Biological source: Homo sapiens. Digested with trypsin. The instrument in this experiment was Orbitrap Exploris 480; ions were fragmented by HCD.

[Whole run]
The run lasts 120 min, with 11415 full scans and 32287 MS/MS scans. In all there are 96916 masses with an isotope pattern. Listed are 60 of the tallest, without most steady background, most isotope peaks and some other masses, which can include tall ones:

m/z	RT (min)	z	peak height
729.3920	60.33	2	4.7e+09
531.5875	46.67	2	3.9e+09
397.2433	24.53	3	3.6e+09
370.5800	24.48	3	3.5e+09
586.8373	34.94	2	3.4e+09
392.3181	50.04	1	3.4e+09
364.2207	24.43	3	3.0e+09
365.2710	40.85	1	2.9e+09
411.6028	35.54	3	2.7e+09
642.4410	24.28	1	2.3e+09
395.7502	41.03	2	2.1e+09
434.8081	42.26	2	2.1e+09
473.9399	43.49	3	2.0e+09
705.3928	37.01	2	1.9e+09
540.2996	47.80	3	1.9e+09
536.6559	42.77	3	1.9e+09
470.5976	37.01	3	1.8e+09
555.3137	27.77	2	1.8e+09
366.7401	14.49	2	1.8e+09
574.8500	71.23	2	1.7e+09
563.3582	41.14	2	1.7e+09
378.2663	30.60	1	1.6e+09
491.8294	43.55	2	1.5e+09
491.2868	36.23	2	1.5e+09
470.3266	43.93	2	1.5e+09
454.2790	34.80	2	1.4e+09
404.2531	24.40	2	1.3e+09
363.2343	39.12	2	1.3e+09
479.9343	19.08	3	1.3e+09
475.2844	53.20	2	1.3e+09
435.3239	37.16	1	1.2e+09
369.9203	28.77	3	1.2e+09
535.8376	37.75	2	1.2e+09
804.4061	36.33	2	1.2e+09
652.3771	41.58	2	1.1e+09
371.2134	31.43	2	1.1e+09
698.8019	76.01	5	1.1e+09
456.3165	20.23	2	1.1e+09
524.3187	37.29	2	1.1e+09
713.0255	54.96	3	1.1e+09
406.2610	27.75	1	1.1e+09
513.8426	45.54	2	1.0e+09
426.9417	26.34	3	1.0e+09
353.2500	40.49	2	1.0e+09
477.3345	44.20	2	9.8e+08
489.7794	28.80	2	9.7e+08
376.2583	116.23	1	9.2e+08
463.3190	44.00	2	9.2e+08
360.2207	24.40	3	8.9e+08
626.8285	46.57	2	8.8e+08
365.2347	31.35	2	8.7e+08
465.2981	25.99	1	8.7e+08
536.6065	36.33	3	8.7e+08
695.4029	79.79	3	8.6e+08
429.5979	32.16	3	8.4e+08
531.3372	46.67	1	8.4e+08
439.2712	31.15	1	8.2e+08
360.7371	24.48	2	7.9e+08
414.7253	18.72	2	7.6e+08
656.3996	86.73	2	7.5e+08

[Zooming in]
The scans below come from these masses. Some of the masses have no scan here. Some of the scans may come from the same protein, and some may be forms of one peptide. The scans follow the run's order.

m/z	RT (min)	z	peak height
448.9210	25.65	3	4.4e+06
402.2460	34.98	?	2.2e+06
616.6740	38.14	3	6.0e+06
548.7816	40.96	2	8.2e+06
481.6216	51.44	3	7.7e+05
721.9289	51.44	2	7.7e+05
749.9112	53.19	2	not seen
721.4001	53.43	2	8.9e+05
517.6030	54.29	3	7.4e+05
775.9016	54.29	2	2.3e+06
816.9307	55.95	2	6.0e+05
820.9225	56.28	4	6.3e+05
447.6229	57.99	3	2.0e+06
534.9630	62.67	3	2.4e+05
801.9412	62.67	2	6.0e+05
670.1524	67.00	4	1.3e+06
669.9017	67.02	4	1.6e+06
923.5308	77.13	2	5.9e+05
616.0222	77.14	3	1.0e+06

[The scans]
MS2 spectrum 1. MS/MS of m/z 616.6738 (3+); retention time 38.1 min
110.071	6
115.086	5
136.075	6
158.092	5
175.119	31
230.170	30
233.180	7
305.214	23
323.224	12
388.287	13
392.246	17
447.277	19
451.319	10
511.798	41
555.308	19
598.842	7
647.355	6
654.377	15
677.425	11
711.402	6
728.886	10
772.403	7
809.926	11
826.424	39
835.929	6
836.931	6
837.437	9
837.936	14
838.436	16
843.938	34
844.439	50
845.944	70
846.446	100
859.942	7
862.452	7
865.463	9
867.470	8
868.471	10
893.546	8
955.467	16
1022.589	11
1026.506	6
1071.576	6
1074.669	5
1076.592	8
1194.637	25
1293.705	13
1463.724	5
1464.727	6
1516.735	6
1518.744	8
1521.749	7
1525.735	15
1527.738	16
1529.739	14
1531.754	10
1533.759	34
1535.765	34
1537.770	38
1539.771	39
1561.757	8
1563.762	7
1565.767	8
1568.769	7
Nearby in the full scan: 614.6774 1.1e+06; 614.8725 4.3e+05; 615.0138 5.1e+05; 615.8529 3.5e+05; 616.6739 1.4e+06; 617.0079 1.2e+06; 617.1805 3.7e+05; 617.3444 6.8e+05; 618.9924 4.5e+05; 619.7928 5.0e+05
Suggested sequence: [TMTpro]-SYVGDEAQSK[TMTpro]R, probability 99%
Assignments: 511.798 -> y(6)++, 826.424 -> b(5), 175.119 -> y(1), 1194.637 -> y(8), 305.214 -> cleaved tag, 447.277 -> y(5)++, 555.308 -> b(2), 392.246 -> b(1), 955.467 -> b(6), 654.377 -> b(3), 1293.705 -> y(9), 677.425 -> y(3)-NH3, 1022.589 -> y(6), 728.886 -> y(10)++, 893.546 -> y(5), 1026.506 -> b(7), 711.402 -> b(4), 647.355 -> y(9)++, 136.075 -> immonium Y, 158.092 -> y(1)-NH3

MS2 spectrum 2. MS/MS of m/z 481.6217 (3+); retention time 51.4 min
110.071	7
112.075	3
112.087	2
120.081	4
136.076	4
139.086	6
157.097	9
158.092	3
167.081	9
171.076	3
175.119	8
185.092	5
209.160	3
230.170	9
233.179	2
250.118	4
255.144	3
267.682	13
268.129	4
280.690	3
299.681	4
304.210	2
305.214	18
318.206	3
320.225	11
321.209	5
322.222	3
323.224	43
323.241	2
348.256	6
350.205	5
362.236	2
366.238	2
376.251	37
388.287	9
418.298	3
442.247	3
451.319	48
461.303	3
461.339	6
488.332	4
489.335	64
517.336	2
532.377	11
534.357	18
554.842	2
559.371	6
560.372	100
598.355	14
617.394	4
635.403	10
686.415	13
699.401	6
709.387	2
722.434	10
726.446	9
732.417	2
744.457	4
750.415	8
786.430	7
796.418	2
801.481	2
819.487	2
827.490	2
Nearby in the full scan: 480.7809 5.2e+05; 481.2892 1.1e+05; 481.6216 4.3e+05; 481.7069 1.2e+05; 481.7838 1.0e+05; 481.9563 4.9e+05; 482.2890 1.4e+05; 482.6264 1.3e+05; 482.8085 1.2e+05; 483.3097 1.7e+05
Suggested sequence: [TMTpro]-ALAPSTM[Oxidation]K[TMTpro], probability 99%
Assignments: 560.372 -> b(3), 489.335 -> b(2), 451.319 -> y(1), 376.251 -> b(1), 534.357 -> y(2)-CH4SO, 305.214 -> cleaved tag, 598.355 -> y(2), 267.682 -> y(2)-CH4SO++, 532.377 -> a(3), 722.434 -> y(4)-CH4SO, 635.403 -> y(3)-CH4SO, 157.097 -> internal PS-CO, 167.081 -> internal PS-H2O, 726.446 -> b(5)-H2O, 786.430 -> y(4), 348.256 -> a(1), 699.401 -> y(3), 461.339 -> a(2), 185.092 -> internal PS, 350.205 -> y(3)++, 744.457 -> b(5), 299.681 -> y(2)++, 318.206 -> y(3)-CH4SO++, 442.247 -> y(5)++, 819.487 -> y(5)-CH4SO, 827.490 -> b(6)-H2O

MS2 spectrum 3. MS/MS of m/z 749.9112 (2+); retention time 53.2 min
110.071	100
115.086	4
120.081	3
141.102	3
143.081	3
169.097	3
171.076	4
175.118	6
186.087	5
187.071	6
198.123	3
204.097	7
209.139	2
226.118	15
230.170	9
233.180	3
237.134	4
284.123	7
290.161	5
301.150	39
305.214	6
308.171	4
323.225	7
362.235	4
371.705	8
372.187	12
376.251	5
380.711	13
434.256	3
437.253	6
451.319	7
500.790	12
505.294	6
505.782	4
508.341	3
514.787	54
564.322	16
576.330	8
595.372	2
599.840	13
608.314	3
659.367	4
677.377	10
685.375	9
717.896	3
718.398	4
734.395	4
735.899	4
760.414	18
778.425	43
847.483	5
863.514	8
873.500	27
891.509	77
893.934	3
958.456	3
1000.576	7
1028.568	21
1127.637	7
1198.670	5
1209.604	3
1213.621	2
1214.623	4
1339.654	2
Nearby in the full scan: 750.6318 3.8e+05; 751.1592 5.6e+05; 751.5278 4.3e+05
Suggested sequence: [TMTpro]-AEATTLHVAPQG, probability 99%
Assignments: 110.071 -> immonium H, 891.509 -> b(6), 514.787 -> b(7)++, 778.425 -> b(5), 301.150 -> y(3), 873.500 -> b(6)-H2O, 1028.568 -> b(7), 760.414 -> b(5)-H2O, 564.322 -> b(8)++, 226.118 -> internal PQ, 599.840 -> b(9)++, 372.187 -> y(4), 677.377 -> b(4), 576.330 -> b(3), 863.514 -> a(6), 204.097 -> y(2), 1127.637 -> b(8), 284.123 -> y(3)-NH3, 1000.576 -> a(7), 505.294 -> b(2), 305.214 -> cleaved tag, 187.071 -> y(2)-NH3, 186.087 -> y(2)-H2O, 376.251 -> b(1), 1198.670 -> b(9), 505.782 -> b(7)-H2O++, 308.171 -> internal HVA, 659.367 -> b(4)-H2O, 237.134 -> internal HV, 141.102 -> internal AP-CO, 169.097 -> internal AP, 608.314 -> y(6), 198.123 -> internal PQ-CO, 209.139 -> internal HV-CO

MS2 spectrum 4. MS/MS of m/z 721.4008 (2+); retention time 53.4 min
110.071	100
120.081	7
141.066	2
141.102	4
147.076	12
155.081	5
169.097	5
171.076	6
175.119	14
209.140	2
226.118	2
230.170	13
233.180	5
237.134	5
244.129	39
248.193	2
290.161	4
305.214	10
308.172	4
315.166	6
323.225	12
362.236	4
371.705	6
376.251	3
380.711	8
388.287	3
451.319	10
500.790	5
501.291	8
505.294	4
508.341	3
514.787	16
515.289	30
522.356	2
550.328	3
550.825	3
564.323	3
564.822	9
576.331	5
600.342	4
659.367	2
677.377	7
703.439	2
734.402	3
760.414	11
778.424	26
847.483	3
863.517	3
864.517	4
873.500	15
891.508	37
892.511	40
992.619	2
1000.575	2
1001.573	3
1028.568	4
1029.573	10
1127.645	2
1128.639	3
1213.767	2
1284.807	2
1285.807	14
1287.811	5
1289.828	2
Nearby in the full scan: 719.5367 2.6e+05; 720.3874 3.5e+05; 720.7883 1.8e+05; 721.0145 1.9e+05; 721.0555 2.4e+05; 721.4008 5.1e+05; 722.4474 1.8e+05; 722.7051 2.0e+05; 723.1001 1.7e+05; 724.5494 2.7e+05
Relative to scan 3, this peptide measures about 57.02 Da lighter. Recurring here: scan 3's b(3), b(4), b(5), b(6), b(7), b(7)++, b(8) and b(8)++. Shifted by that mass: scan 3's y(2) to 147.076 (y(1) here), y(3) to 244.129 (y(2) here), y(4) to 315.166 (y(3) here).
Suggested sequence: [TMTpro]-AEATTLHVAPQ, probability 99%
Assignments: 110.071 -> immonium H, 892.511 -> b(6) M+1, 244.129 -> y(2), 891.508 -> b(6), 778.424 -> b(5), 514.787 -> b(7)++, 873.500 -> b(6)-H2O, 147.076 -> y(1), 760.414 -> b(5)-H2O, 305.214 -> cleaved tag, 677.377 -> b(4), 315.166 -> y(3), 237.134 -> internal HV, 576.331 -> b(3), 169.097 -> internal AP, 141.102 -> internal AP-CO, 1028.568 -> b(7), 505.294 -> b(2), 308.172 -> internal HVA, 864.517 -> a(6) M+1, 863.517 -> a(6), 376.251 -> b(1), 564.323 -> b(8)++, 1128.639 -> b(8) M+1, 209.140 -> internal HV-CO, 659.367 -> b(4)-H2O, 226.118 -> y(2)-H2O, 1000.575 -> a(7), 1127.645 -> b(8)

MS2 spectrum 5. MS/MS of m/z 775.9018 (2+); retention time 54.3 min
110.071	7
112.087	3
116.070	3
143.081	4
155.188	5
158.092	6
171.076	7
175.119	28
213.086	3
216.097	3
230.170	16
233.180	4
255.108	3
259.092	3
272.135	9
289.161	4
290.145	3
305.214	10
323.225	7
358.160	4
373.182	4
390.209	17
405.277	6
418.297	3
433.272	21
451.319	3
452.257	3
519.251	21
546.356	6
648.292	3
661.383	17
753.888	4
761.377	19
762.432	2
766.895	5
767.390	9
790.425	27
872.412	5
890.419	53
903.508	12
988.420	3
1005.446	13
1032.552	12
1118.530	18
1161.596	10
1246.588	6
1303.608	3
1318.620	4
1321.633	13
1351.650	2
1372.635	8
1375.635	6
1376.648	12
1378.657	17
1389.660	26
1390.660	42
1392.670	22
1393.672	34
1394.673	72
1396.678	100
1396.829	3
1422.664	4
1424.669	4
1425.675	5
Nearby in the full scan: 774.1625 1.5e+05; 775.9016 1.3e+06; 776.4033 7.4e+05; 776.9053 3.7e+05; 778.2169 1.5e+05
Suggested sequence: [TMTpro]-QIDELEETNR, probability 99%
Assignments: 890.419 -> y(7), 175.119 -> y(1), 790.425 -> b(4), 433.272 -> b(1), 519.251 -> y(4), 761.377 -> y(6), 1118.530 -> y(9), 390.209 -> y(3), 661.383 -> b(3), 1005.446 -> y(8), 903.508 -> b(5), 1032.552 -> b(6), 305.214 -> cleaved tag, 1161.596 -> b(7), 272.135 -> y(2)-NH3, 767.390 -> p-NH3++, 546.356 -> b(2), 405.277 -> a(1), 158.092 -> y(1)-NH3, 872.412 -> y(7)-H2O, 766.895 -> p-H2O++, 289.161 -> y(2), 358.160 -> internal IDE, 373.182 -> y(3)-NH3, 259.092 -> internal EE, 988.420 -> y(8)-NH3, 648.292 -> y(5), 112.087 -> immonium R-NH3, 216.097 -> internal TN, 762.432 -> a(4)

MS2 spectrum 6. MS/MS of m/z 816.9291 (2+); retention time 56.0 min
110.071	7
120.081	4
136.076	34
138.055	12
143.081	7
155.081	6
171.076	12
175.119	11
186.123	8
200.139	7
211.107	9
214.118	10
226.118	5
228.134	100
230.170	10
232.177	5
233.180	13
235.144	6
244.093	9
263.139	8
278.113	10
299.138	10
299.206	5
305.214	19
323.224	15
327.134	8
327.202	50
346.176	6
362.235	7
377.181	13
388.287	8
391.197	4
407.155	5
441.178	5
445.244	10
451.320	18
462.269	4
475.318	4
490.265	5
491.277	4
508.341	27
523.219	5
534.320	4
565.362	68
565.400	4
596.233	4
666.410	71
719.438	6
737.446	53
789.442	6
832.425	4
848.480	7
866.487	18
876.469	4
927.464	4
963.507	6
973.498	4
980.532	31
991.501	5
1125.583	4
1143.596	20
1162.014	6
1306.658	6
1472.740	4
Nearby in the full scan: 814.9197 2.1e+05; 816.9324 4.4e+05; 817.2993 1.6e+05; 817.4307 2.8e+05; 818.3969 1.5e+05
Suggested sequence: INVYYNEATGGK[TMTpro], probability 99%
Assignments: 228.134 -> b(2), 666.410 -> y(4), 565.362 -> y(3), 737.446 -> y(5), 327.202 -> b(3), 136.076 -> immonium Y, 980.532 -> y(7), 508.341 -> y(2), 1143.596 -> y(8), 305.214 -> cleaved tag, 451.320 -> y(1), 866.487 -> y(6), 377.181 -> internal NVY, 214.118 -> internal NV, 299.138 -> internal YY-CO, 278.113 -> internal YN, 211.107 -> b(2)-NH3, 244.093 -> internal NE, 327.134 -> internal YY, 263.139 -> internal VY, 186.123 -> internal NV-CO, 200.139 -> a(2), 848.480 -> y(6)-H2O, 235.144 -> internal VY-CO, 719.438 -> y(5)-H2O, 1306.658 -> y(9), 963.507 -> y(7)-NH3, 407.155 -> internal YNE, 441.178 -> internal YYN, 490.265 -> b(4), 299.206 -> a(3), 462.269 -> a(4), 1125.583 -> y(8)-H2O

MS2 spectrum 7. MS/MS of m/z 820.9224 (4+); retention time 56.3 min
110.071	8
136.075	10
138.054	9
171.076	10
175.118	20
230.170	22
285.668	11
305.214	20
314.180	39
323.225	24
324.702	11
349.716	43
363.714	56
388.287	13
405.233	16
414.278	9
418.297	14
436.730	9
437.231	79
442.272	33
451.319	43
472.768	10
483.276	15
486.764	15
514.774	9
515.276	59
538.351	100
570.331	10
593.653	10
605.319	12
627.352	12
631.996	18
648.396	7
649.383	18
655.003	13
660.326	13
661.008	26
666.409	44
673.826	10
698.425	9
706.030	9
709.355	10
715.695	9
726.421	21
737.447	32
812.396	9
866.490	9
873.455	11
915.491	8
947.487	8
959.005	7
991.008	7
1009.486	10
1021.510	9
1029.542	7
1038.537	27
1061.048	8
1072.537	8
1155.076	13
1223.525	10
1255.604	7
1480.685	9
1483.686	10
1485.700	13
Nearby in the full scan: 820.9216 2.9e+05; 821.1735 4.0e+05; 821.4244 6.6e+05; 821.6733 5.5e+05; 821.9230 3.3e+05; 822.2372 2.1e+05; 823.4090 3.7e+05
Suggested sequence: [TMTpro]-HQGVM[Oxidation]VGMGQ[Deamidated]K[TMTpro]DSYVGDEAQSK[TMTpro], probability 95%
Assignments: 538.351 -> y(2), 437.231 -> b(5)++, 515.276 -> b(7)++, 363.714 -> b(4)++, 666.409 -> y(3), 451.319 -> y(1), 314.180 -> b(3)++, 442.272 -> b(1), 737.447 -> y(4), 1038.537 -> y(7), 661.008 -> b(13)+++, 726.421 -> b(4), 305.214 -> cleaved tag, 631.996 -> b(12)+++, 649.383 -> y(3)-NH3, 486.764 -> b(6)++, 1155.076 -> y(16)++, 1485.700 -> y(11)-NH3, 627.352 -> b(3), 873.455 -> b(5), 285.668 -> b(2)++, 324.702 -> y(3)-H2O++, 593.653 -> b(11)+++, 570.331 -> b(2), 136.075 -> immonium Y, 673.826 -> b(10)++, 698.425 -> a(4), 866.490 -> y(5), 414.278 -> a(1), 1021.510 -> y(7)-NH3, 947.487 -> b(12)++, 1061.048 -> y(14)++, 1072.537 -> b(14)++, 110.071 -> immonium H, 648.396 -> y(3)-H2O, 991.008 -> b(13)++, 959.005 -> y(12)-H2O++, 1029.542 -> b(7)

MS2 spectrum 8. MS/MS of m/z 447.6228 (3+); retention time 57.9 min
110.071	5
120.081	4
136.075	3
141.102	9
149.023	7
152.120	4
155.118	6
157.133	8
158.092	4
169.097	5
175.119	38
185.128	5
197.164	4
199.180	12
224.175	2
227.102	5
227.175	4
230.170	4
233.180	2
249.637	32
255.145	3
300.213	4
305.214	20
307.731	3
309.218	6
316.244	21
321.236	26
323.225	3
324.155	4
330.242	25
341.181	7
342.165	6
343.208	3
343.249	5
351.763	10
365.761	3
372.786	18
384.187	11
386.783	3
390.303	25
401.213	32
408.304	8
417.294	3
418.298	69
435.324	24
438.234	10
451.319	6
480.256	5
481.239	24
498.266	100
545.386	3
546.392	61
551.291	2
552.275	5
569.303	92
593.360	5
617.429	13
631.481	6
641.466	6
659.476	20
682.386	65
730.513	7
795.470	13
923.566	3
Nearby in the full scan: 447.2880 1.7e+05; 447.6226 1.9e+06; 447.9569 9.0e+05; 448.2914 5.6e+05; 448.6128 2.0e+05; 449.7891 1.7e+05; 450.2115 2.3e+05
Suggested sequence: IK[TMTpro]IIAPPER, probability 99%
Assignments: 498.266 -> y(4), 569.303 -> y(5), 682.386 -> y(6), 546.392 -> b(2), 175.119 -> y(1), 249.637 -> y(4)++, 401.213 -> y(3), 321.236 -> b(3)-H2O++, 330.242 -> b(3)++, 481.239 -> y(4)-NH3, 659.476 -> b(3), 305.214 -> cleaved tag, 795.470 -> y(7), 199.180 -> internal II-CO, 384.187 -> y(3)-NH3, 141.102 -> internal AP-CO, 157.133 -> internal IA-CO, 730.513 -> internal K[TMTpro]IIA, 631.481 -> a(3), 641.466 -> b(3)-H2O, 169.097 -> internal AP, 480.256 -> y(4)-H2O, 552.275 -> y(5)-NH3, 227.102 -> internal PE, 185.128 -> internal IA, 227.175 -> internal II, 158.092 -> y(1)-NH3, 324.155 -> internal PPE, 386.783 -> b(4)++, 551.291 -> y(5)-H2O

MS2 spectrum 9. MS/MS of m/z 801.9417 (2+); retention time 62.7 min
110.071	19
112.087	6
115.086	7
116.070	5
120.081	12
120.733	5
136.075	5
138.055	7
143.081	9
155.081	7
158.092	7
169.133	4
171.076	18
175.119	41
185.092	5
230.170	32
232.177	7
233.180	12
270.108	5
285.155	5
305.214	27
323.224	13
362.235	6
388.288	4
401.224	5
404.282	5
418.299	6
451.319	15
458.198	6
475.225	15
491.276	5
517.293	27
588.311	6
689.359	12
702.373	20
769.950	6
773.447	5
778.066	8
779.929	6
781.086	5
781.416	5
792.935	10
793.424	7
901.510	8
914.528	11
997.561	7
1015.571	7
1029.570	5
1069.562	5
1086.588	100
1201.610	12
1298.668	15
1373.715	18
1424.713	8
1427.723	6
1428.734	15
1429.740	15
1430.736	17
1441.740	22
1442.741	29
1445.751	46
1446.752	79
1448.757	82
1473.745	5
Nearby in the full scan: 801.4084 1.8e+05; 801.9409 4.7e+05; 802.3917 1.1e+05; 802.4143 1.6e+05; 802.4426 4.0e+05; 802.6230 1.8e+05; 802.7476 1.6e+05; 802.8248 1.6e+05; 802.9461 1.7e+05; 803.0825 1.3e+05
Suggested sequence: [TMTpro]-PDGQVITIGNER, probability 99%
Assignments: 1086.588 -> y(10), 175.119 -> y(1), 305.214 -> cleaved tag, 517.293 -> b(2), 702.373 -> b(4), 475.225 -> y(4), 689.359 -> y(6), 1201.610 -> y(11), 914.528 -> b(6), 792.935 -> p-H2O++, 901.510 -> y(8), 158.092 -> y(1)-NH3, 997.561 -> b(7)-H2O, 793.424 -> p-NH3++, 1015.571 -> b(7), 588.311 -> y(5), 458.198 -> y(4)-NH3, 112.087 -> immonium R-NH3, 1069.562 -> y(10)-NH3, 1029.570 -> y(9), 285.155 -> internal GQV

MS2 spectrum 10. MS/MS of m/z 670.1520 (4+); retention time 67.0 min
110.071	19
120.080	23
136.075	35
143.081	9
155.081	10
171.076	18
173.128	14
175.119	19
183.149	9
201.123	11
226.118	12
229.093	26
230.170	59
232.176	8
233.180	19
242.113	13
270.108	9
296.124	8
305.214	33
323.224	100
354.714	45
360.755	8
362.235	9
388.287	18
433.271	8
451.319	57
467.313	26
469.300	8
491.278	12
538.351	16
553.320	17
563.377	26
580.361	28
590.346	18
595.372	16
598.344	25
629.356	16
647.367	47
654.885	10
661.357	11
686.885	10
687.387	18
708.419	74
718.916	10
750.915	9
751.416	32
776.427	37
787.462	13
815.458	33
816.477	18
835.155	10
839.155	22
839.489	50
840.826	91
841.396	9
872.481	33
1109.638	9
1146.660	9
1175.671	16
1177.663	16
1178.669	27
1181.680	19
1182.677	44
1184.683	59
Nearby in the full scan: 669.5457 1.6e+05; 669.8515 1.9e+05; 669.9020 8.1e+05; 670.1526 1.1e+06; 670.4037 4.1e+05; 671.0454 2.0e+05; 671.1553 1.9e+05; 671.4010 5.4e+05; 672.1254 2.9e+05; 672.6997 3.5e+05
Suggested sequence: [TMTpro]-K[TMTpro]AEEELQDIK[TMTpro]EK[TMTpro] at M+1, probability 99%
Assignments: 451.319 -> y(1), 647.367 -> y(11)+++, 776.427 -> b(8)++, 305.214 -> cleaved tag, 580.361 -> y(2), 1178.669 -> b(5)-H2O M+1, 563.377 -> y(4)++, 598.344 -> b(5)++, 1177.663 -> b(5)-H2O, 654.885 -> b(6)++, 718.916 -> b(7)++, 469.300 -> b(3)++

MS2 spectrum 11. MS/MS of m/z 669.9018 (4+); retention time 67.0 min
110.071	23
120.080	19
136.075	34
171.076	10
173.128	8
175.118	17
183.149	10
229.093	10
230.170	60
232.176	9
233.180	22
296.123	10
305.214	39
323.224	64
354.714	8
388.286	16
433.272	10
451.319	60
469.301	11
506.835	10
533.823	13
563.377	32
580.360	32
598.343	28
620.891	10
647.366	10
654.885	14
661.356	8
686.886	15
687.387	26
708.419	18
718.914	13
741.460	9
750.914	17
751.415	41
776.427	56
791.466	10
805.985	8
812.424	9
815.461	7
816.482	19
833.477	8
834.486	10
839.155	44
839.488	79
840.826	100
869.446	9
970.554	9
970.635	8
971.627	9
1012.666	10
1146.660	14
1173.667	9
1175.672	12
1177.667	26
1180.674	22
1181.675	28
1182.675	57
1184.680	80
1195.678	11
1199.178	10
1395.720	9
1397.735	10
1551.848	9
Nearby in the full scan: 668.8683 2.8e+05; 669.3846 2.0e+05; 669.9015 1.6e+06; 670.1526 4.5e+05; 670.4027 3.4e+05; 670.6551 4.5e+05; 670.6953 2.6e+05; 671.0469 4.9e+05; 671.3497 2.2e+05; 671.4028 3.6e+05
Suggested sequence: [TMTpro]-K[TMTpro]AEEELQDIK[TMTpro]EK[TMTpro], probability 99%
Assignments: 451.319 -> y(1), 776.427 -> b(8)++, 305.214 -> cleaved tag, 563.377 -> y(4)++, 580.360 -> y(2), 598.343 -> b(5)++, 1177.667 -> b(5)-H2O, 654.885 -> b(6)++, 718.914 -> b(7)++, 533.823 -> b(4)++, 1195.678 -> b(5), 469.301 -> b(3)++, 647.366 -> y(11)+++, 620.891 -> y(5)++, 1012.666 -> y(3), 506.835 -> y(3)++, 1551.848 -> b(8), 741.460 -> y(7)++, 805.985 -> y(8)++

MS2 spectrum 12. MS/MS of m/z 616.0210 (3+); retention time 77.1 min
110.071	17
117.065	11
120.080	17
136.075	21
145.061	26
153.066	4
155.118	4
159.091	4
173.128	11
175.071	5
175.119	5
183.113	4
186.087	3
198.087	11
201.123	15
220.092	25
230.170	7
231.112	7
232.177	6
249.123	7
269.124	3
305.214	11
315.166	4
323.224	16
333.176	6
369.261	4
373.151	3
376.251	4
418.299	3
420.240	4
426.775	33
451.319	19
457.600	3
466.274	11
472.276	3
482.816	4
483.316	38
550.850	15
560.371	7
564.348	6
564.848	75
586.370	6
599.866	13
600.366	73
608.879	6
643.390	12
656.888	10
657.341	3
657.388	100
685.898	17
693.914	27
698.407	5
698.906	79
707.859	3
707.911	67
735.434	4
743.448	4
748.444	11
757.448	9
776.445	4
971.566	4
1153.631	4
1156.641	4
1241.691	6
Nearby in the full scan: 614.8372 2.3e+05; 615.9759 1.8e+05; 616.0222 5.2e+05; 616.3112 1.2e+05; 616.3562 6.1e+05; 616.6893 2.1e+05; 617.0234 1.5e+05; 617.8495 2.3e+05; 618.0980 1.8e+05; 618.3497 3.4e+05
Suggested sequence: [TMTpro]-K[TMTpro]DLYANTVLSGG, probability 99%
Assignments: 657.388 -> b(6)++, 698.906 -> b(7)-H2O++, 564.848 -> b(4)++, 600.366 -> b(5)++, 707.911 -> b(7)++, 483.316 -> b(3)++, 426.775 -> b(2)++, 145.061 -> internal SG, 220.092 -> y(3), 136.075 -> immonium Y, 201.123 -> internal TV, 173.128 -> internal TV-CO, 748.444 -> b(8)-H2O++, 305.214 -> cleaved tag, 117.065 -> internal SG-CO, 757.448 -> b(8)++, 333.176 -> y(4), 315.166 -> y(4)-H2O, 369.261 -> b(1)++, 183.113 -> internal TV-H2O, 186.087 -> internal AN

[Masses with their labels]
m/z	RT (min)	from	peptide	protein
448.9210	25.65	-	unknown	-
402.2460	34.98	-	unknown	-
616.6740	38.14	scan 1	[TMTpro]-SYVGDEAQSK[TMTpro]R	ACTB (or a close relative)
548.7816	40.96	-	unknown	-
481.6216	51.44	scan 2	[TMTpro]-ALAPSTM[Oxidation]K[TMTpro]	ACTB (or a close relative)
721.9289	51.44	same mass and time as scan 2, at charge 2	[TMTpro]-ALAPSTM[Oxidation]K[TMTpro]	ACTB (or a close relative)
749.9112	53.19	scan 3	[TMTpro]-AEATTLHVAPQG	C8G
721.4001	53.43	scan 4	[TMTpro]-AEATTLHVAPQ	C8G
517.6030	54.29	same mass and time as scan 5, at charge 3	[TMTpro]-QIDELEETNR	FILIP1L
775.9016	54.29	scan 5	[TMTpro]-QIDELEETNR	FILIP1L
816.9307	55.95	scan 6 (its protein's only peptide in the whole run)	INVYYNEATGGK[TMTpro]	TUBB4B (rests on one peptide)
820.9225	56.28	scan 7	[TMTpro]-HQGVM[Oxidation]VGMGQ[Deamidated]K[TMTpro]DSYVGDEAQSK[TMTpro]	ACTB (or a close relative)
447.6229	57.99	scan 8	IK[TMTpro]IIAPPER	ACTB (or a close relative)
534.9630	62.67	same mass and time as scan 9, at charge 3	[TMTpro]-PDGQVITIGNER	ACTB (or a close relative)
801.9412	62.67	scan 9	[TMTpro]-PDGQVITIGNER	ACTB (or a close relative)
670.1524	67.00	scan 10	[TMTpro]-K[TMTpro]AEEELQDIK[TMTpro]EK[TMTpro] at M+1	FILIP1L
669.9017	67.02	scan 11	[TMTpro]-K[TMTpro]AEEELQDIK[TMTpro]EK[TMTpro]	FILIP1L
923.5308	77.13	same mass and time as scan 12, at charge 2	[TMTpro]-K[TMTpro]DLYANTVLSGG	ACTB (or a close relative)
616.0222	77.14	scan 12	[TMTpro]-K[TMTpro]DLYANTVLSGG	ACTB (or a close relative)

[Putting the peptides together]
- Scans 1, 2, 7, 8, 9 and 12: 6 peptides of Actin, cytoplasmic 1 (ACTB, P60709). These scans cover residues 40-62, 243-254, 291-302 and 319-335 of its 375 residues. Each could also come from a close relative.
- Scans 3 and 4: 2 peptides of Complement component C8 gamma chain (C8G, P07360). These scans cover residues 70-81 of its 202 residues.
- Scans 5, 10 and 11: 2 peptides of Filamin A-interacting protein 1-like (FILIP1L, Q4L180). These scans cover residues 333-342 and 346-357 of its 1135 residues.